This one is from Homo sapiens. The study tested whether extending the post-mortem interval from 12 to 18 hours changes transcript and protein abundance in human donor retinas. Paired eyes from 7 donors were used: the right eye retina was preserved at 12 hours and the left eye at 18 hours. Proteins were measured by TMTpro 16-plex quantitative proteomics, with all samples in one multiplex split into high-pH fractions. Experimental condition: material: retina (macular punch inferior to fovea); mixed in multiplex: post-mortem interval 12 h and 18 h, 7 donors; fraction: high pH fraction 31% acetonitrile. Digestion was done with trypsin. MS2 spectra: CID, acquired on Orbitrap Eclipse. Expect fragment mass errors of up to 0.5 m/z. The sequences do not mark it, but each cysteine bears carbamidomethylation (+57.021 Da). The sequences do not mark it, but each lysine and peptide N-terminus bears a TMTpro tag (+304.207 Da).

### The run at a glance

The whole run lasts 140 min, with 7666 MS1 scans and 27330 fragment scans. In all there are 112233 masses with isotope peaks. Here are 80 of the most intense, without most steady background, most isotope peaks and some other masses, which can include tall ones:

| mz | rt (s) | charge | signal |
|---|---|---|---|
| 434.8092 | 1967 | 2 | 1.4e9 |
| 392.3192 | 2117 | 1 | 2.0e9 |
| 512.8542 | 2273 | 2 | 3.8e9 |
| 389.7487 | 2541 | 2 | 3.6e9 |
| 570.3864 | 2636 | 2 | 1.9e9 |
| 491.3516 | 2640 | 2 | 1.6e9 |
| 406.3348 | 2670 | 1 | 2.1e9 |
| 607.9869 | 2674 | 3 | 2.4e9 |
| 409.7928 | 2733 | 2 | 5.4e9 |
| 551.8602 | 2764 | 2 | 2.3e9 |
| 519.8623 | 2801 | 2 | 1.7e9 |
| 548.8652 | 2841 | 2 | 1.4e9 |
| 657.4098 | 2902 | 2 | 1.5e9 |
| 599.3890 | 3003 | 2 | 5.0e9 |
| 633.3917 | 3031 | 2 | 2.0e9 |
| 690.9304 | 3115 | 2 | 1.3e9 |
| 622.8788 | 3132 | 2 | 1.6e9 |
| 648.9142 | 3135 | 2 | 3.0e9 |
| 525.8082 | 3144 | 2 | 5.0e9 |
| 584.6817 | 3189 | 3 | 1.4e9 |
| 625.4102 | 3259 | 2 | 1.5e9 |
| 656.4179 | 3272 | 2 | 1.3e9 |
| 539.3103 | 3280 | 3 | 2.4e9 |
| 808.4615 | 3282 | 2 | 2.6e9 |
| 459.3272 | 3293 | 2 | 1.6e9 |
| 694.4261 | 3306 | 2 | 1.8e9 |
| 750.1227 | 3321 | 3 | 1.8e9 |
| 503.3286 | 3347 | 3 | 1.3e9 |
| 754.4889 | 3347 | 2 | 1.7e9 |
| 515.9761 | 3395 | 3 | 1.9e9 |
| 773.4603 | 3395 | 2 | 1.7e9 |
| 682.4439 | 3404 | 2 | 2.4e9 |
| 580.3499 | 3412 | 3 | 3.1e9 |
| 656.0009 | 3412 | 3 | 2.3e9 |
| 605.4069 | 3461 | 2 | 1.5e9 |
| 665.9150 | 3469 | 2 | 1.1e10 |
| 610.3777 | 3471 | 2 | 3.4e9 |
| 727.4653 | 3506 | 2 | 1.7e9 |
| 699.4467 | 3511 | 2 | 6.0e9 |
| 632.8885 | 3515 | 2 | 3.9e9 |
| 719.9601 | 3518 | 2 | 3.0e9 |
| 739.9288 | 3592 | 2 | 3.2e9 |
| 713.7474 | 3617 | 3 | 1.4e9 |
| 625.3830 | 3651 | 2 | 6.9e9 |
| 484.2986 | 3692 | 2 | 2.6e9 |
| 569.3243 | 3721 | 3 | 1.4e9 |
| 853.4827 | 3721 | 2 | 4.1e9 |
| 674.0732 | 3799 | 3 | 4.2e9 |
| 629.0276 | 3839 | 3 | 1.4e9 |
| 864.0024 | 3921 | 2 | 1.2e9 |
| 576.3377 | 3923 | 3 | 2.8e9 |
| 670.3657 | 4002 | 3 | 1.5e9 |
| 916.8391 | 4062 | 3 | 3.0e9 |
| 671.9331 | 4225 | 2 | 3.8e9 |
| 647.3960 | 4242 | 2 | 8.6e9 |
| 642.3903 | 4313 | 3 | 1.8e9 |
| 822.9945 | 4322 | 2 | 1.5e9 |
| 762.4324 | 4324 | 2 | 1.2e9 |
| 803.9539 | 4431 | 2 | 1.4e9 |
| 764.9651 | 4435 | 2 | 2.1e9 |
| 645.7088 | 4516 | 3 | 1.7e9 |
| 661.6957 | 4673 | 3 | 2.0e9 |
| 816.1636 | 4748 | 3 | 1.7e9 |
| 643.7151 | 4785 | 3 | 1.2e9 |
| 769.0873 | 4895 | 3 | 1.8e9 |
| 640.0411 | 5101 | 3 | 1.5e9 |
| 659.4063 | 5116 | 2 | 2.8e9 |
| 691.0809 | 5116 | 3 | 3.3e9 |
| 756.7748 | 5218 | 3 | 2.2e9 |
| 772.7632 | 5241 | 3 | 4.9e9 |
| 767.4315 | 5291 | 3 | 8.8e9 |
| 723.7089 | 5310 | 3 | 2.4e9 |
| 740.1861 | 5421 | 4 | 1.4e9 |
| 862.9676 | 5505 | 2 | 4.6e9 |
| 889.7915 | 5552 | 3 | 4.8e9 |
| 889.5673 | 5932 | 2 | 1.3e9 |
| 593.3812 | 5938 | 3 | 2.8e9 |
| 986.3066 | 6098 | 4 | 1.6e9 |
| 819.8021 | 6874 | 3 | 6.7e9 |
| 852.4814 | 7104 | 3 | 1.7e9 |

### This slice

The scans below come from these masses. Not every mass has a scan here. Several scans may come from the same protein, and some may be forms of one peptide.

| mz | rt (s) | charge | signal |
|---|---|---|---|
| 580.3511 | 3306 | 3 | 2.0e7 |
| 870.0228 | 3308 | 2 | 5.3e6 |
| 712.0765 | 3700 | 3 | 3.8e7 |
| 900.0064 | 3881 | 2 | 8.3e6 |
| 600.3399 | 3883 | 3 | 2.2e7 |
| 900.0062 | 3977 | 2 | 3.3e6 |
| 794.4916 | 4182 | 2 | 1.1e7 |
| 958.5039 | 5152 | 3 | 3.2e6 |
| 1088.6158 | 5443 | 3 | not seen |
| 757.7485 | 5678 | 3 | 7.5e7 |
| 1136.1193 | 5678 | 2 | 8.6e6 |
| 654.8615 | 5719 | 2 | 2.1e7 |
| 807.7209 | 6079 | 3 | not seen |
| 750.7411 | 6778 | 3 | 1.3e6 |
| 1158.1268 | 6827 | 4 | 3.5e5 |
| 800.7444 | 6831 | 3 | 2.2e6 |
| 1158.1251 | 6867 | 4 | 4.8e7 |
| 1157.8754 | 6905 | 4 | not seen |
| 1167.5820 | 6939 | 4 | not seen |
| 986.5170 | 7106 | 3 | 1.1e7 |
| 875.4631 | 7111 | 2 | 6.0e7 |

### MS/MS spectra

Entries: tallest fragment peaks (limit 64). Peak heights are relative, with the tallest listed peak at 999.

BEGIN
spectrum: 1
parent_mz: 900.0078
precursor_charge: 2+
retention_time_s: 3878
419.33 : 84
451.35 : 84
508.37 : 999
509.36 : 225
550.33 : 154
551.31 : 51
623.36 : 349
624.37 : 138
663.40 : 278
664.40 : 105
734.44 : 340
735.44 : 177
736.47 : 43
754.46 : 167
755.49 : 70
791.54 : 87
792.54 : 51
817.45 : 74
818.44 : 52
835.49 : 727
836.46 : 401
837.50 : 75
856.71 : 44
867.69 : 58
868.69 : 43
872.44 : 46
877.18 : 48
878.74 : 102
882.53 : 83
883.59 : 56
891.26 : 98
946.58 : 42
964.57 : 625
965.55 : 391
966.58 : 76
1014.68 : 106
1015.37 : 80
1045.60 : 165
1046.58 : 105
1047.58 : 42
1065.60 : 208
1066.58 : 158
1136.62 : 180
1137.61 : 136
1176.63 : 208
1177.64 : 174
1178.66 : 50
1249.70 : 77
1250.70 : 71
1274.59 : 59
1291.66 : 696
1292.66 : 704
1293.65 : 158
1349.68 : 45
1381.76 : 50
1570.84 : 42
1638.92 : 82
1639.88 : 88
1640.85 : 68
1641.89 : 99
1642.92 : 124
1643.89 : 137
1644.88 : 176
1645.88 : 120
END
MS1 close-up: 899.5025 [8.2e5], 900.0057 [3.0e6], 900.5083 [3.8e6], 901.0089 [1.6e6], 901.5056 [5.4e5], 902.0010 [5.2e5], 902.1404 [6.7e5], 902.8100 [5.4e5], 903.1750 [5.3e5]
Fragment matches: 419.33 is b(1) | 451.35 is y(1) | 508.37 is y(2) | 509.36 is y(2) iso1 | 550.33 is b(2) | 551.31 is b(2) iso1 | 623.36 is y(3) | 624.37 is y(3) iso1 | 663.40 is b(3) | 664.40 is b(3) iso1 | 734.44 is b(4) | 735.44 is b(4) iso1 | 754.46 is y(4) | 755.49 is y(4) iso1 | 817.45 is b(5)-H2O | 835.49 is b(5) | 836.46 is b(5) iso1 | 891.26 is parent-H2O(2+) | 946.58 is y(6)-H2O | 964.57 is y(6) | 965.55 is y(6) iso1 | 1045.60 is b(7) | 1046.58 is b(7) iso1 | 1065.60 is y(7) | 1066.58 is y(7) iso1 | 1136.62 is y(8) | 1137.61 is y(8) iso1 | 1176.63 is b(8) | 1177.64 is b(8) iso1 | 1249.70 is y(9) | 1250.70 is y(9) iso1 | 1274.59 is b(9)-NH3 | 1291.66 is b(9) | 1292.66 is b(9) iso1
ID: NMLATPIMN[+0.9840]GK 99%
Source protein: Rod cGMP-specific 3',5'-cyclic phosphodiesterase subunit beta (PDE6B, P35913)

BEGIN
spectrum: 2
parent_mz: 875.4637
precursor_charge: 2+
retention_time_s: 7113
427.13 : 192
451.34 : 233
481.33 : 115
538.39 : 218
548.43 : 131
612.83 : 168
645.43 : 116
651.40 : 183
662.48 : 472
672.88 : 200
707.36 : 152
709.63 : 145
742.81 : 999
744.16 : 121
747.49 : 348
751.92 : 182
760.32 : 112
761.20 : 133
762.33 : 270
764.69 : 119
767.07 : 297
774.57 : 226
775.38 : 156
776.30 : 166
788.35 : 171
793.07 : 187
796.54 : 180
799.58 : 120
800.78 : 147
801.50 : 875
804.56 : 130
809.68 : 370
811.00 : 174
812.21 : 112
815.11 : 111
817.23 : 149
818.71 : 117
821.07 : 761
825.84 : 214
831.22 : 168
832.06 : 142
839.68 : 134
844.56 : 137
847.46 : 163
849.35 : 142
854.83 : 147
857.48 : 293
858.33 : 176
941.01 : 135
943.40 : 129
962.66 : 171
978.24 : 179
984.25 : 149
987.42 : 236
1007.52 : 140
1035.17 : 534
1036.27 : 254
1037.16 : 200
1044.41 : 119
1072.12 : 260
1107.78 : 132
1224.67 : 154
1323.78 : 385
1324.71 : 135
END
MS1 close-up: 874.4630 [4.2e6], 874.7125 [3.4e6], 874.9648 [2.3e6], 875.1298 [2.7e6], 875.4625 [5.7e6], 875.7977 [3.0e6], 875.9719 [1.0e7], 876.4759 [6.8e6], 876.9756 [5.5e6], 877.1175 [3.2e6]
Fragment matches: 427.13 is y(3) | 645.43 is b(3) | 788.35 is y(6) | 849.35 is b(5) | 962.66 is b(6) | 1224.67 is b(8) | 1323.78 is b(9) | 1324.71 is b(9) iso1
ID: LQVGFIDFVCTF 85%; else something else 15%
Source protein: Rod cGMP-specific 3',5'-cyclic phosphodiesterase subunit beta (PDE6B, P35913) (or a close relative)

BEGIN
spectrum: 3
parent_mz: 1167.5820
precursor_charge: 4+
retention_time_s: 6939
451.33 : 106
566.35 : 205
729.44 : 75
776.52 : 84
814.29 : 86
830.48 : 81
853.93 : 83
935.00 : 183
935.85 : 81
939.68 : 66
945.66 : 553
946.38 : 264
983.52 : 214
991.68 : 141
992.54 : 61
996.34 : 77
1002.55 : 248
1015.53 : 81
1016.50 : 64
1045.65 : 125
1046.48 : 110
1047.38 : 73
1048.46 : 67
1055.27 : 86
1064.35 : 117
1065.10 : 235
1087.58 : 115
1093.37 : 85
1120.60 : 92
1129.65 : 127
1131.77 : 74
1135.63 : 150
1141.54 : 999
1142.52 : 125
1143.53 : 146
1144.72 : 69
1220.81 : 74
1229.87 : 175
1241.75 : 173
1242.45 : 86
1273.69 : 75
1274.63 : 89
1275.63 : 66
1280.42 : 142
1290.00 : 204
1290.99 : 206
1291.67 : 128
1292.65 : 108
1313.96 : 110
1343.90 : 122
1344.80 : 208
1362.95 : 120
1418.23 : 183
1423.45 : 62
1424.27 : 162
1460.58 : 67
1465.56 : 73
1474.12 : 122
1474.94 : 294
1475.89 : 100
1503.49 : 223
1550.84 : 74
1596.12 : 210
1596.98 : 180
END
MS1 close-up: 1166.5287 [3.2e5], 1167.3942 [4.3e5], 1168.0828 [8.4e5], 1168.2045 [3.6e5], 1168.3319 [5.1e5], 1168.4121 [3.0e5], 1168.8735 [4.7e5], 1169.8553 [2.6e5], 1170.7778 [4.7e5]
Fragment matches: 451.33 is y(1) | 566.35 is y(2) | 729.44 is y(3) | 830.48 is y(4) | 935.00 is b(11)(2+) | 945.66 is y(5) | 991.68 is b(12)(2+) | 1055.27 is y(15)(2+) | 1065.10 is b(13)(2+) | 1129.65 is b(14)(2+) | 1135.63 is b(5)-H2O | 1143.53 is y(7)-NH3 | 1144.72 is y(7)-NH3 iso1 | 1220.81 is b(16)-H2O(2+) | 1229.87 is b(16)(2+) | 1273.69 is y(8)-H2O | 1274.63 is y(8)-NH3 | 1275.63 is y(8)-NH3 iso1 | 1280.42 is b(17)(2+) | 1291.67 is y(8) | 1292.65 is y(8) iso1 | 1343.90 is y(20)(2+) | 1465.56 is b(20)-H2O(2+) | 1596.12 is b(22)(2+)
ID: DGKPFDEQDEVLM[+15.9949]ESLTQFLGWSVMNTDTYDK 99%
Source protein: Rod cGMP-specific 3',5'-cyclic phosphodiesterase subunit beta (PDE6B, P35913)

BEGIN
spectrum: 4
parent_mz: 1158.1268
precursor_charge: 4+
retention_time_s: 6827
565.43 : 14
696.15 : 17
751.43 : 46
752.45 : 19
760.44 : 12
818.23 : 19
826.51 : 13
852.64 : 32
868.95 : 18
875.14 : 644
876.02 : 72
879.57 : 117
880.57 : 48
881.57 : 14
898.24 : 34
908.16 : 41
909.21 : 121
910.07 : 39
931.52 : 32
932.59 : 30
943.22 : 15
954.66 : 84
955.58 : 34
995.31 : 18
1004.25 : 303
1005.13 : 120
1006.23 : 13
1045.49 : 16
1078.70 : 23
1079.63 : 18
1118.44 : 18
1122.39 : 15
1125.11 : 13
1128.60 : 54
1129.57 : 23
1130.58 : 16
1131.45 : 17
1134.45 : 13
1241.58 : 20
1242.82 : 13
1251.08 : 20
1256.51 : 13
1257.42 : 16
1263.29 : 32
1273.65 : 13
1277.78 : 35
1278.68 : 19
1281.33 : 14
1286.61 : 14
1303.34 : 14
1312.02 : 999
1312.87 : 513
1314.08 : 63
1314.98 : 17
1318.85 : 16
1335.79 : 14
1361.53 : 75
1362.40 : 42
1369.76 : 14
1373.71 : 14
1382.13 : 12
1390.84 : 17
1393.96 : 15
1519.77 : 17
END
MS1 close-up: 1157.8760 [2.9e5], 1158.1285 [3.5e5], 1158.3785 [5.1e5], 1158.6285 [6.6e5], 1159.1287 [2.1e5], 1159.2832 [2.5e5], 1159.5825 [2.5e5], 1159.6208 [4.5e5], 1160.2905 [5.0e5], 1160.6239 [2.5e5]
Fragment matches: 875.14 is y(22)(3+) | 879.57 is b(5) | 880.57 is b(5) iso1 | 908.16 is y(23)(3+) | 954.66 is b(14)(2+) | 1004.25 is b(15)(2+) | 1263.29 is y(21)(2+) | 1277.78 is b(9) | 1278.68 is b(9) iso1 | 1312.02 is y(22)(2+) | 1361.53 is y(23)(2+)
ID: LFSVQPDSVLEDCLVPPDSEIVFPLDIGVVGHVAQTK picked at isotope +1 90%
Source protein: Rod cGMP-specific 3',5'-cyclic phosphodiesterase subunit beta (PDE6B, P35913)

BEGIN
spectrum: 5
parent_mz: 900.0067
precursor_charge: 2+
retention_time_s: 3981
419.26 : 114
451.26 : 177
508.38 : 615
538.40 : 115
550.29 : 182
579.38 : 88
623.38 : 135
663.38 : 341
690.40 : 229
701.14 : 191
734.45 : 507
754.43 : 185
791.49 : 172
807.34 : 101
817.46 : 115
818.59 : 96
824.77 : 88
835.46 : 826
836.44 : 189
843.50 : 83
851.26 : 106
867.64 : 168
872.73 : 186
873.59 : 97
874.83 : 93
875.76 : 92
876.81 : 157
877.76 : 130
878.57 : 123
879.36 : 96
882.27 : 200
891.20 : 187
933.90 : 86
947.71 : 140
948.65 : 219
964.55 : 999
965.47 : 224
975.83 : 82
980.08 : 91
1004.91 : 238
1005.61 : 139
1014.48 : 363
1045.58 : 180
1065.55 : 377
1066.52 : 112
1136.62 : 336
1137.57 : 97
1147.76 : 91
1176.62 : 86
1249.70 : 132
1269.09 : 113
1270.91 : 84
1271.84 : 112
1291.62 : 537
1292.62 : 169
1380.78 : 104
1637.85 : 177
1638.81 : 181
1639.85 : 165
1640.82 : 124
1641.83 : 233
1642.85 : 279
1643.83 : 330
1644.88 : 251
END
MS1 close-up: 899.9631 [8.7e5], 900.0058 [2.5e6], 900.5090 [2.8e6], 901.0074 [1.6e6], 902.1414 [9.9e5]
Same precursor as scan 1, but 2 min later. The peaks in common include that scan's y(1), y(2), y(3), y(4), y(6), y(7), y(8) and y(9).
Fragment matches: 419.26 is b(1) | 451.26 is y(1) | 508.38 is y(2) | 550.29 is b(2) | 623.38 is y(3) | 663.38 is b(3) | 734.45 is b(4) | 754.43 is y(4) | 817.46 is b(5)-H2O | 835.46 is b(5) | 836.44 is b(5) iso1 | 891.20 is parent-H2O(2+) | 964.55 is y(6) | 965.47 is y(6) iso1 | 1045.58 is b(7) | 1065.55 is y(7) | 1066.52 is y(7) iso1 | 1136.62 is y(8) | 1137.57 is y(8) iso1 | 1176.62 is b(8) | 1249.70 is y(9) | 1291.62 is b(9) | 1292.62 is b(9) iso1 | 1380.78 is y(10)
ID: NMLATPIMN[+0.9840]GK 99%
Source protein: Rod cGMP-specific 3',5'-cyclic phosphodiesterase subunit beta (PDE6B, P35913)

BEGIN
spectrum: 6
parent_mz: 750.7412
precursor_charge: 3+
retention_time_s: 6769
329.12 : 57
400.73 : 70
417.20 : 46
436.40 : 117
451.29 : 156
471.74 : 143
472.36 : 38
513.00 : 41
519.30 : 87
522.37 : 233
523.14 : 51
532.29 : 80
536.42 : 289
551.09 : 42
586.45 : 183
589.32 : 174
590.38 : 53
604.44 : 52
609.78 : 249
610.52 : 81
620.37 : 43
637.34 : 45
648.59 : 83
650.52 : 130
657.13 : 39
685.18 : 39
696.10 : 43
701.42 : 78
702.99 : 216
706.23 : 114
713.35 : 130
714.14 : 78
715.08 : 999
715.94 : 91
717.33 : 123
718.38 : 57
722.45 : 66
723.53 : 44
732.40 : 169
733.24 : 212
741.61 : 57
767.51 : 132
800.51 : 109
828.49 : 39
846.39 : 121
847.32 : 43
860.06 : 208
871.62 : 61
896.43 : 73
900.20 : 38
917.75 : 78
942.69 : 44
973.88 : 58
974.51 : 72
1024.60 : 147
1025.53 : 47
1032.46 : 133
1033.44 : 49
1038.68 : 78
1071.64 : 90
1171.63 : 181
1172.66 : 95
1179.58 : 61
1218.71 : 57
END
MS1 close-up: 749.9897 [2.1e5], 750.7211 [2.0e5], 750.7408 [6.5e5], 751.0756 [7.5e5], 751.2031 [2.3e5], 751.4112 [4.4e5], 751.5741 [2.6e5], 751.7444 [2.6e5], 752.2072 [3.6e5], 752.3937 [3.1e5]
Fragment matches: 417.20 is y(3) | 436.40 is b(6)(2+) | 532.29 is y(4) | 536.42 is b(8)(2+) | 589.32 is y(5) | 609.78 is b(9)(2+) | 701.42 is b(4) | 702.99 is b(10)(2+) | 717.33 is y(6) | 718.38 is y(6) iso1 | 767.51 is b(11)(2+) | 800.51 is b(5) | 846.39 is y(7) | 847.32 is y(7) iso1 | 860.06 is b(13)(2+) | 871.62 is b(6) | 942.69 is b(7) | 1032.46 is y(8) | 1033.44 is y(8) iso1 | 1038.68 is b(16)(2+) | 1071.64 is b(8) | 1179.58 is y(9) | 1218.71 is b(9)
ID: VALLVAAEFWEQGDLER 90%
Source protein: Rod cGMP-specific 3',5'-cyclic phosphodiesterase subunit beta (PDE6B, P35913) (or a close relative)

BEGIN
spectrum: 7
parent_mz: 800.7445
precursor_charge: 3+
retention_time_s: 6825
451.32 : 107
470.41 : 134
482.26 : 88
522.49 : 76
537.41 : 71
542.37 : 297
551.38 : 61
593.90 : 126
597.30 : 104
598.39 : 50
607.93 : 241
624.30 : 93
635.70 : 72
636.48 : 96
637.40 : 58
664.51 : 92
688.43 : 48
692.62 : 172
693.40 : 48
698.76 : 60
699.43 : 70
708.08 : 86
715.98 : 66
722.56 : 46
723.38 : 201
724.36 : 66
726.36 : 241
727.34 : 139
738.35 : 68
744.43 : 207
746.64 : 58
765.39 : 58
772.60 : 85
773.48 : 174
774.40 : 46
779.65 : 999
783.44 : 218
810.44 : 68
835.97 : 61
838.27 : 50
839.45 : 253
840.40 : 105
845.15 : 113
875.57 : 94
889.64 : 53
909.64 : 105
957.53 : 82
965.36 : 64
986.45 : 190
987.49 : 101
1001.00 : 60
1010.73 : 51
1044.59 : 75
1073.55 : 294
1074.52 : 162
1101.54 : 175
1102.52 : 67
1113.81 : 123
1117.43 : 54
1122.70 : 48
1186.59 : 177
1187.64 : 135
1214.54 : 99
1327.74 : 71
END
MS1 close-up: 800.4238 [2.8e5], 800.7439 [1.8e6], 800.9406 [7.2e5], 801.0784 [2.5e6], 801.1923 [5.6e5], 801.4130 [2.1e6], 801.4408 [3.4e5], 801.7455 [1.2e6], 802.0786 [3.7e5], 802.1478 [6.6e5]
Fragment matches: 482.26 is y(4) | 537.41 is y(9)(2+) | 593.90 is y(10)(2+) | 597.30 is y(5) | 598.39 is y(5) iso1 | 607.93 is b(9)(2+) | 624.30 is b(3) | 664.51 is b(10)(2+) | 708.08 is b(11)(2+) | 722.56 is y(13)(2+) | 723.38 is b(4) | 724.36 is b(4) iso1 | 726.36 is y(6) | 727.34 is y(6) iso1 | 772.60 is b(12)-H2O(2+) | 810.44 is b(5) | 839.45 is y(7) | 840.40 is y(7) iso1 | 957.53 is b(6) | 986.45 is y(8) | 987.49 is y(8) iso1 | 1044.59 is b(7) | 1073.55 is y(9) | 1074.52 is y(9) iso1 | 1101.54 is b(8) | 1102.52 is b(8) iso1 | 1113.81 is b(18)(2+) | 1186.59 is y(10) | 1187.64 is y(10) iso1 | 1214.54 is b(9) | 1327.74 is b(10)
ID: GM[+15.9949]DVSFSGILSFIEDVAHR 99%
Source protein: tRNA N6-adenosine threonylcarbamoyltransferase (OSGEP, Q9NPF4)

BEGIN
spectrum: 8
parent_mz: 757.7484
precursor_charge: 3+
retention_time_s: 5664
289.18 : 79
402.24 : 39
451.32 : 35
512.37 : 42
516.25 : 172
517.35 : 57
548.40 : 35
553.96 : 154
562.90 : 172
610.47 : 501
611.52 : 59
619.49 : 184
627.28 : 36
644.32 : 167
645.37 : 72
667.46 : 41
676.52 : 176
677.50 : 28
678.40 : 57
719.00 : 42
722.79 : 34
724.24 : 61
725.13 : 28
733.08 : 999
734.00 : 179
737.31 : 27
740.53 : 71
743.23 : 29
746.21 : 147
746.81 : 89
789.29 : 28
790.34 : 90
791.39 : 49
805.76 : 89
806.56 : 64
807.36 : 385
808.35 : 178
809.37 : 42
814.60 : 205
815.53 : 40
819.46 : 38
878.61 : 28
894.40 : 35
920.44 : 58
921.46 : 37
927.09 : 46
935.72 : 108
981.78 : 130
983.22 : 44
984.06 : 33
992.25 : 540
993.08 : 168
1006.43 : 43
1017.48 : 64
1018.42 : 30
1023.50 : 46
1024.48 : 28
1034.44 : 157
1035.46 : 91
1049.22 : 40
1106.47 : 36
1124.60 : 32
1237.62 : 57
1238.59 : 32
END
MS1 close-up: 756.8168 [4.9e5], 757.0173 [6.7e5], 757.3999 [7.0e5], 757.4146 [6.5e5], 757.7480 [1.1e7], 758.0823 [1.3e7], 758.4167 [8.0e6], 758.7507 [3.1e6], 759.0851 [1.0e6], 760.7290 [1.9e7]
Fragment matches: 289.18 is y(2) | 402.24 is y(3) | 516.25 is y(4) | 517.35 is y(4) iso1 | 562.90 is b(7)(2+) | 610.47 is b(8)-H2O(2+) | 619.49 is b(8)(2+) | 627.28 is y(5)-NH3 | 644.32 is y(5) | 645.37 is y(5) iso1 | 676.52 is b(9)(2+) | 678.40 is b(3) | 733.08 is b(10)(2+) | 790.34 is y(6)-NH3 | 791.39 is y(6)-NH3 iso1 | 807.36 is y(6) | 808.35 is y(6) iso1 | 814.60 is b(11)(2+) | 878.61 is b(12)(2+) | 894.40 is b(5) | 920.44 is y(7) | 921.46 is y(7) iso1 | 935.72 is b(13)(2+) | 992.25 is b(14)(2+) | 1017.48 is y(8)-NH3 | 1018.42 is y(8)-NH3 iso1 | 1023.50 is b(6) | 1024.48 is b(6) iso1 | 1034.44 is y(8) | 1035.46 is y(8) iso1 | 1049.22 is b(15)(2+) | 1124.60 is b(7) | 1237.62 is b(8) | 1238.59 is b(8) iso1
ID: FLLSEETLNIYQNLNR 99%
Source protein: Rod cGMP-specific 3',5'-cyclic phosphodiesterase subunit beta (PDE6B, P35913)

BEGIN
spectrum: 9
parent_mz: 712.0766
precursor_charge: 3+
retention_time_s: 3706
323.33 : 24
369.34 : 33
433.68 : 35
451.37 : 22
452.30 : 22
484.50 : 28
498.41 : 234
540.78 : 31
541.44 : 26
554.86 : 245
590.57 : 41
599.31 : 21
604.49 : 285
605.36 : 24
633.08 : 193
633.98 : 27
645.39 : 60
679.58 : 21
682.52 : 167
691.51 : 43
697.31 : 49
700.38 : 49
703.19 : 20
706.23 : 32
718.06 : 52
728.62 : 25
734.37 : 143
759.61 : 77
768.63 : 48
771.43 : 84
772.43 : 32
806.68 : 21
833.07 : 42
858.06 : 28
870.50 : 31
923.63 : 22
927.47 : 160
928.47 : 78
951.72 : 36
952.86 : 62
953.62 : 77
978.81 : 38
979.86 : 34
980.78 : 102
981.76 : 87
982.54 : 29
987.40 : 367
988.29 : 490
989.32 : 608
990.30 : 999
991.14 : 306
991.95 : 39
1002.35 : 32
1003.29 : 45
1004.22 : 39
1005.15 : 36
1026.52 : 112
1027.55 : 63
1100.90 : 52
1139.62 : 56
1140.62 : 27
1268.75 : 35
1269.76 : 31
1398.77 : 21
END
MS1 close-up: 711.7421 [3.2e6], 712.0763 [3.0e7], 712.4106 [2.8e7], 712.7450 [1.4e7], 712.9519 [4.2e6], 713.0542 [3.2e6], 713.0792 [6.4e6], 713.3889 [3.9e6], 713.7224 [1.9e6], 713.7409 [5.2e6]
Fragment matches: 369.34 is b(1)(2+) | 452.30 is y(3) | 498.41 is b(3)(2+) | 554.86 is b(4)(2+) | 599.31 is y(4) | 604.49 is b(5)(2+) | 633.08 is b(6)(2+) | 682.52 is b(7)(2+) | 700.38 is y(5) | 718.06 is b(8)(2+) | 768.63 is b(9)(2+) | 771.43 is y(6) | 772.43 is y(6) iso1 | 870.50 is y(7) | 923.63 is b(11)(2+) | 927.47 is y(8) | 928.47 is y(8) iso1 | 980.78 is b(12)(2+) | 1026.52 is y(9) | 1027.55 is y(9) iso1 | 1139.62 is y(10) | 1140.62 is y(10) iso1 | 1268.75 is y(11) | 1269.76 is y(11) iso1
ID: KEEIVGVATFYNR 99%
Source protein: Rod cGMP-specific 3',5'-cyclic phosphodiesterase subunit beta (PDE6B, P35913) (or a close relative)

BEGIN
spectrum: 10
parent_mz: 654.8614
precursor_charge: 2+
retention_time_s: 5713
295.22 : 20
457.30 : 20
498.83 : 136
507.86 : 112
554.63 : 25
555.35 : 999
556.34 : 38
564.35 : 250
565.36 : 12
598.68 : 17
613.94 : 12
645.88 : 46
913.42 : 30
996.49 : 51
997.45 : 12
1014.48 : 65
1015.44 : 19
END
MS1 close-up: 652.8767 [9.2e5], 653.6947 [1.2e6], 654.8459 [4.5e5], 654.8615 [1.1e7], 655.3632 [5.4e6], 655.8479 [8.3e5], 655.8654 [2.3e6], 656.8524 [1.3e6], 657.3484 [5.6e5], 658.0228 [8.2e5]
Fragment matches: 295.22 is y(2) | 564.35 is b(2)-NH3 | 565.36 is b(2)-NH3 iso1 | 645.88 is parent-H2O(2+) | 913.42 is b(5) | 996.49 is b(6)-H2O | 1014.48 is b(6) | 1015.44 is b(6) iso1
ID: YLNFATLY 90%
Source protein: Rod cGMP-specific 3',5'-cyclic phosphodiesterase subunit beta (PDE6B, P35913)

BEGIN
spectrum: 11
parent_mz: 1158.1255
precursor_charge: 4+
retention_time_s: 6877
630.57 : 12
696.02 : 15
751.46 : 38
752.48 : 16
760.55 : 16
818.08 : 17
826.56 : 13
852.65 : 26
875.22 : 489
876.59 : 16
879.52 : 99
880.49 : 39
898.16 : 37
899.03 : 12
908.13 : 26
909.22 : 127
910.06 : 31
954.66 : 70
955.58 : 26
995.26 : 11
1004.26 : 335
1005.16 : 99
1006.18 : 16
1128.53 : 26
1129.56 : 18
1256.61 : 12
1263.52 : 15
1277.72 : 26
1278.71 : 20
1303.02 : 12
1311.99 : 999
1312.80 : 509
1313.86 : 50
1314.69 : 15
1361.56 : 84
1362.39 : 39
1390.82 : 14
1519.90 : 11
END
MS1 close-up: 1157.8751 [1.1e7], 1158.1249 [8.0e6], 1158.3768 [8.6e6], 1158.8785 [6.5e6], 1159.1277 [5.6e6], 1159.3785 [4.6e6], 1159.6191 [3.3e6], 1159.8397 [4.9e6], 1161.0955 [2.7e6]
Fragment matches: 875.22 is y(22)(3+) | 879.52 is b(5) | 880.49 is b(5) iso1 | 898.16 is b(13)(2+) | 908.13 is y(23)(3+) | 954.66 is b(14)(2+) | 1004.26 is b(15)(2+) | 1277.72 is b(9) | 1278.71 is b(9) iso1 | 1311.99 is y(22)(2+) | 1361.56 is y(23)(2+)
ID: LFSVQPDSVLEDCLVPPDSEIVFPLDIGVVGHVAQTK picked at isotope +1 55%; else something else 45%
Source protein: Rod cGMP-specific 3',5'-cyclic phosphodiesterase subunit beta (PDE6B, P35913), if the peptide is right

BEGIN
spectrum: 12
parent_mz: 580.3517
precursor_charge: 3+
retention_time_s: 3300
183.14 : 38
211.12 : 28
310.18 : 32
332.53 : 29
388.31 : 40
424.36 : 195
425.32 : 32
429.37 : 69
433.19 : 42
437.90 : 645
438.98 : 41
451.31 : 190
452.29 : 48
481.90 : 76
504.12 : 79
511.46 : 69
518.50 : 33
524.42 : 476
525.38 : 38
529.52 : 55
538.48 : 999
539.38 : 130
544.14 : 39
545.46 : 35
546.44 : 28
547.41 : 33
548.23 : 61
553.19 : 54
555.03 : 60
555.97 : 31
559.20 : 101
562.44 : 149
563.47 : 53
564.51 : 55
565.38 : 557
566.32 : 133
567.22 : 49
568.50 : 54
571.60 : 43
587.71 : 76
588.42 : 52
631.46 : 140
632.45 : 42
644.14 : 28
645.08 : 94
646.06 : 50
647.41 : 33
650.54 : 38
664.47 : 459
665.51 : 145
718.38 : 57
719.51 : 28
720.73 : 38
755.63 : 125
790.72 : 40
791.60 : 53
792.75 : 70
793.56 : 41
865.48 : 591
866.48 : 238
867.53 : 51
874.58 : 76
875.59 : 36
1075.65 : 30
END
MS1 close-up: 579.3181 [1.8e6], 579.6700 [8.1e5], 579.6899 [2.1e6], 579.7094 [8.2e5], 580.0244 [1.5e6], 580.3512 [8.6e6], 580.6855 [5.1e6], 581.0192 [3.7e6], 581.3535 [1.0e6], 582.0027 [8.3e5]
Fragment matches: 424.36 is b(5)-H2O(2+) | 437.90 is y(5)(2+) | 451.31 is y(1) | 452.29 is y(1) iso1 | 481.90 is b(6)(2+) | 511.46 is y(6)(2+) | 538.48 is b(7)(2+) | 547.41 is y(2)-H2O | 555.03 is y(7)(2+) | 565.38 is y(2) | 566.32 is y(2) iso1 | 631.46 is b(3) | 632.45 is b(3) iso1 | 645.08 is b(9)(2+) | 647.41 is y(3)-NH3 | 664.47 is y(3) | 665.51 is y(3) iso1 | 718.38 is b(4) | 719.51 is b(4) iso1 | 865.48 is b(5) | 866.48 is b(5) iso1 | 874.58 is y(5) | 875.59 is y(5) iso1 | 1075.65 is b(7)
ID: NVLSM[+15.9949]PIVNK 99%
Source protein: Rod cGMP-specific 3',5'-cyclic phosphodiesterase subunit beta (PDE6B, P35913) (or a close relative)

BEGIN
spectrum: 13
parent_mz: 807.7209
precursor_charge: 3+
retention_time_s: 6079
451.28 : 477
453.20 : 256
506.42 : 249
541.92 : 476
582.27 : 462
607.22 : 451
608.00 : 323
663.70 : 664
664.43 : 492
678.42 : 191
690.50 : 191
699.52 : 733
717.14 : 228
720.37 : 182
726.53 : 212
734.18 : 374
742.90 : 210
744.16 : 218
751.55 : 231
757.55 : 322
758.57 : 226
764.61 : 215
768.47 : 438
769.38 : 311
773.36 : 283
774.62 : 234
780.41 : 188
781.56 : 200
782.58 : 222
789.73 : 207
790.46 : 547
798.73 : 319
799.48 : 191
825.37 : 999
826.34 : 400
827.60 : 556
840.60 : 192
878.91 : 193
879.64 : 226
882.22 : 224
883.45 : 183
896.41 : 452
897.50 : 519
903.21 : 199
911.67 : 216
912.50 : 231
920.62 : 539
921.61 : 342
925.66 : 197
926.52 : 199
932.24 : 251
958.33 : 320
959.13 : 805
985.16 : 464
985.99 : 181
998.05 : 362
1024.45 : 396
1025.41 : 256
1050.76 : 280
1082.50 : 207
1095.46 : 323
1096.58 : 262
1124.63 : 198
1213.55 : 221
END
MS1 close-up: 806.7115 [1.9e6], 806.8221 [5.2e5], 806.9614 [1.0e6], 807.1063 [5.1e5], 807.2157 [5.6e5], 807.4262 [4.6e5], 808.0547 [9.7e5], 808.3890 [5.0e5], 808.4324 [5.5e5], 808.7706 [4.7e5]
Fragment matches: 453.20 is y(3) | 582.27 is y(4) | 663.70 is b(9)(2+) | 690.50 is b(10)-H2O(2+) | 699.52 is b(10)(2+) | 734.18 is y(13)(2+) | 768.47 is y(5) | 798.73 is b(12)(2+) | 825.37 is y(6) | 826.34 is y(6) iso1 | 827.60 is b(13)(2+) | 896.41 is y(7) | 911.67 is b(14)-H2O(2+) | 920.62 is b(14)(2+) | 926.52 is a(5) | 985.16 is b(15)(2+) | 1024.45 is y(8) | 1025.41 is y(8) iso1 | 1050.76 is b(16)(2+) | 1082.50 is b(7) | 1095.46 is y(9) | 1096.58 is y(9) iso1 | 1213.55 is b(8)
ID: FCIDNGAMIAQAGWEMFR 99%
Source protein: tRNA N6-adenosine threonylcarbamoyltransferase (OSGEP, Q9NPF4)

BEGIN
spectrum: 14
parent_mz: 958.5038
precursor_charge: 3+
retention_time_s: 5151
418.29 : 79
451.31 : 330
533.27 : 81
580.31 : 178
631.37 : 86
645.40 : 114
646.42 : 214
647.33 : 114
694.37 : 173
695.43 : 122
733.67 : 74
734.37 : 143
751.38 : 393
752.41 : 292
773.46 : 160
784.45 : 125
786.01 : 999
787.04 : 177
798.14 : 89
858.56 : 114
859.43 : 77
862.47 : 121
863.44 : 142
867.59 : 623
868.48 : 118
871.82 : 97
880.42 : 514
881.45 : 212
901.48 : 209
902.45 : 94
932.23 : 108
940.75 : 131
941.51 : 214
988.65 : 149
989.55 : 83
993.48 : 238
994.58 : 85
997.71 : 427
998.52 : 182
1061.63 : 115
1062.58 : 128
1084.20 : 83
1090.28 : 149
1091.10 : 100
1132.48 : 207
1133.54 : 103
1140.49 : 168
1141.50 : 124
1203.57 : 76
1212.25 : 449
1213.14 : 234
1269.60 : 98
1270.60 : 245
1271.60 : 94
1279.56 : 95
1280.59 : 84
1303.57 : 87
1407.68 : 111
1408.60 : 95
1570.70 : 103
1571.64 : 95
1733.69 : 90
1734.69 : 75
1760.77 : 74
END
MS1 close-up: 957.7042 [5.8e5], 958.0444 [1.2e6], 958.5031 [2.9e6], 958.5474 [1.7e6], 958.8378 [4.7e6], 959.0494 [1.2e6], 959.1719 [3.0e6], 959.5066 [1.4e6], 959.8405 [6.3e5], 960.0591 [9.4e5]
Fragment matches: 418.29 is b(1) | 451.31 is y(1) | 580.31 is y(2) | 631.37 is b(9)-H2O(2+) | 645.40 is b(3) | 733.67 is y(9)(2+) | 752.41 is y(4) | 773.46 is b(4) | 786.01 is b(11)(2+) | 798.14 is y(10)(2+) | 858.56 is b(12)-H2O(2+) | 862.47 is y(11)-H2O(2+) or y(5)-H2O | 863.44 is y(5)-NH3 | 867.59 is b(12)(2+) | 871.82 is y(11)(2+) | 880.42 is y(5) | 881.45 is y(5) iso1 | 901.48 is b(5) | 902.45 is b(5) iso1 | 988.65 is b(14)-H2O(2+) or b(6) | 993.48 is y(6) | 994.58 is y(6) iso1 | 997.71 is b(14)(2+) | 1061.63 is b(15)(2+) | 1090.28 is b(16)(2+) | 1132.48 is b(8) | 1133.54 is b(8) iso1 | 1140.49 is y(7) | 1141.50 is y(7) iso1 | 1212.25 is b(18)(2+) | 1279.56 is b(9) | 1280.59 is b(9) iso1 | 1303.57 is y(8) | 1407.68 is b(10) | 1408.60 is b(10) iso1 | 1570.70 is b(11) | 1571.64 is b(11) iso1 | 1733.69 is b(12) | 1734.69 is b(12) iso1
ID: LNLQQSGSFQYYFLQGN[+0.9840]EK 85%; else LNLQQSGSFQYYFLQ[+0.9840]GNEK 10%
Source protein: Glycogen debranching enzyme (AGL, P35573)

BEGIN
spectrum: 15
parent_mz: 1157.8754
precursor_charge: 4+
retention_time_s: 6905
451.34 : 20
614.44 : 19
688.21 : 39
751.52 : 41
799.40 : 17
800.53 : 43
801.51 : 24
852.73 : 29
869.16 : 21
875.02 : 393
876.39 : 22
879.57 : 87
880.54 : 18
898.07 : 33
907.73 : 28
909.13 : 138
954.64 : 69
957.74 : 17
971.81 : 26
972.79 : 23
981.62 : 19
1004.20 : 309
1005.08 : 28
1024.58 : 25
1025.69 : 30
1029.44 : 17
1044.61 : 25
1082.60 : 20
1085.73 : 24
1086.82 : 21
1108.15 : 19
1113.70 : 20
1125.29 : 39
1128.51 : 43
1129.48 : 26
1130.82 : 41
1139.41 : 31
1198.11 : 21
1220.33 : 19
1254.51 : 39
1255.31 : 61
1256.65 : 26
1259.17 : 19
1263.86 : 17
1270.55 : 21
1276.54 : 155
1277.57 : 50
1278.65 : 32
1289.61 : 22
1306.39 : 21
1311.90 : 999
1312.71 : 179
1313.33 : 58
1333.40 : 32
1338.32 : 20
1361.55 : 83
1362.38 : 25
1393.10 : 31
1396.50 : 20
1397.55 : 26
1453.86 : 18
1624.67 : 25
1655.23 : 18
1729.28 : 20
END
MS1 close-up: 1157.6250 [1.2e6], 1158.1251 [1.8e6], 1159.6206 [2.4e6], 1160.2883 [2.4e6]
Fragment matches: 451.34 is y(1) | 875.02 is y(22)(3+) | 879.57 is b(5) | 880.54 is b(5) iso1 | 1004.20 is b(15)(2+) | 1044.61 is y(7) | 1311.90 is y(22)(2+) | 1361.55 is y(23)(2+)
ID: LFSVQPDSVLEDCLVPPDSEIVFPLDIGVVGHVAQTK 90%
Source protein: Rod cGMP-specific 3',5'-cyclic phosphodiesterase subunit beta (PDE6B, P35913)

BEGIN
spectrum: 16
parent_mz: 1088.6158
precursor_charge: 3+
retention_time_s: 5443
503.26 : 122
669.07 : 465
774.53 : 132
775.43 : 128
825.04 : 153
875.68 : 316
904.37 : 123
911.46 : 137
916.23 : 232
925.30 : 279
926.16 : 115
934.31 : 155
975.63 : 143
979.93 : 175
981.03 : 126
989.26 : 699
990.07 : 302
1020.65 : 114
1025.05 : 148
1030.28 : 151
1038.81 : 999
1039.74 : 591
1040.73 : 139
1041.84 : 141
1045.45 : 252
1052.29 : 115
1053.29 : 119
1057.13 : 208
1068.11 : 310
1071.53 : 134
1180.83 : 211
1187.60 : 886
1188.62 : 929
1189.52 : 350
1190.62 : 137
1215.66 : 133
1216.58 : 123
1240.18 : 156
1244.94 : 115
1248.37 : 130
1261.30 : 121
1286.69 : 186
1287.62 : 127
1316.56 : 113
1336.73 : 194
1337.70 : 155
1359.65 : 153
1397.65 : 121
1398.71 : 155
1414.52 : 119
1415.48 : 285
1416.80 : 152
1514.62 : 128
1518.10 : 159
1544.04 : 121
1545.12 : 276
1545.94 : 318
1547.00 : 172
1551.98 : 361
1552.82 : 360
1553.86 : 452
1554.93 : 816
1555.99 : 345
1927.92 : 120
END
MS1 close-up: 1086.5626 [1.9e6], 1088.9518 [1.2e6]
Fragment matches: 669.07 is b(6)(2+) | 774.53 is b(8)(2+) | 825.04 is b(9)(2+) | 875.68 is b(10)(2+) | 904.37 is b(5) | 925.30 is b(11)(2+) | 989.26 is b(12)(2+) | 1038.81 is b(13)(2+) | 1187.60 is y(10) | 1244.94 is y(19)(2+) | 1286.69 is y(11) | 1287.62 is y(11) iso1 | 1316.56 is b(18)(2+) | 1336.73 is b(6) | 1337.70 is b(6) iso1 | 1359.65 is y(21)(2+) | 1414.52 is y(22)-H2O(2+) or y(12) | 1416.80 is b(7)-NH3 | 1545.12 is b(22)(2+)
ID: LQTQEKPNTTVQVPAFLQELVDR picked at isotope +1 80%; else LQTQEKPNTTVQVPAFLQ[+0.9840]ELVDR 15%
Source protein: Ubiquitin carboxyl-terminal hydrolase 48 (USP48, Q86UV5)

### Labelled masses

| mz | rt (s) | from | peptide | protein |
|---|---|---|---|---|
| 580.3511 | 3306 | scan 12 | NVLSM[+15.9949]PIVNK | PDE6B (or a close relative) |
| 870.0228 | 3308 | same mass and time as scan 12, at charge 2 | NVLSM[+15.9949]PIVNK | PDE6B (or a close relative) |
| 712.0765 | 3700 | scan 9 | KEEIVGVATFYNR | PDE6B (or a close relative) |
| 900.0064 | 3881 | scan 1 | NMLATPIMN[+0.9840]GK | PDE6B |
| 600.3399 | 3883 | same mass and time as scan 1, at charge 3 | NMLATPIMN[+0.9840]GK | PDE6B |
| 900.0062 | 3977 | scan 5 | NMLATPIMN[+0.9840]GK | PDE6B |
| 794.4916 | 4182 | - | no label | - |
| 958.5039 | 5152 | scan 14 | LNLQQSGSFQYYFLQGN[+0.9840]EK (site uncertain) | AGL |
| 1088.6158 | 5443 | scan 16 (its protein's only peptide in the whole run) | LQTQEKPNTTVQVPAFLQELVDR picked at isotope +1 (uncertain) | USP48 (rests on one peptide) |
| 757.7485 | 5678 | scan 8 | FLLSEETLNIYQNLNR | PDE6B |
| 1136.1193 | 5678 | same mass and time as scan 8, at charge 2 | FLLSEETLNIYQNLNR | PDE6B |
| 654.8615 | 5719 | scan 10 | YLNFATLY | PDE6B |
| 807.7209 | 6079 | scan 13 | FCIDNGAMIAQAGWEMFR | OSGEP |
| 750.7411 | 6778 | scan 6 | VALLVAAEFWEQGDLER | PDE6B (or a close relative) |
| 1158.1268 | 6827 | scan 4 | LFSVQPDSVLEDCLVPPDSEIVFPLDIGVVGHVAQTK picked at isotope +1 | PDE6B |
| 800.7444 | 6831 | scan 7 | GM[+15.9949]DVSFSGILSFIEDVAHR | OSGEP |
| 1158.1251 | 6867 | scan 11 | LFSVQPDSVLEDCLVPPDSEIVFPLDIGVVGHVAQTK picked at isotope +1 (uncertain) | PDE6B, if the peptide is right |
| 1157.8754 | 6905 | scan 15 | LFSVQPDSVLEDCLVPPDSEIVFPLDIGVVGHVAQTK | PDE6B |
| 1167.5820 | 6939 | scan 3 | DGKPFDEQDEVLM[+15.9949]ESLTQFLGWSVMNTDTYDK | PDE6B |
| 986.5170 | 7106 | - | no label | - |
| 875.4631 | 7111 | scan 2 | LQVGFIDFVCTF | PDE6B (or a close relative) |

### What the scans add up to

- Scans 1, 2, 3, 4, 5, 6, 8, 9, 10, 12 and 15: 9 peptides of Rod cGMP-specific 3',5'-cyclic phosphodiesterase subunit beta (PDE6B, P35913). These scans cover residues 110-146, 174-184, 212-219, 382-404, 406-437, 635-650, 732-748 and 770-781 of its 854 residues. 4 of the peptides could also come from a close relative. Scan 11 may belong here too.
- Scans 7 and 13: 2 peptides of tRNA N6-adenosine threonylcarbamoyltransferase (OSGEP, Q9NPF4). These scans cover residues 199-217 and 291-308 of its 335 residues.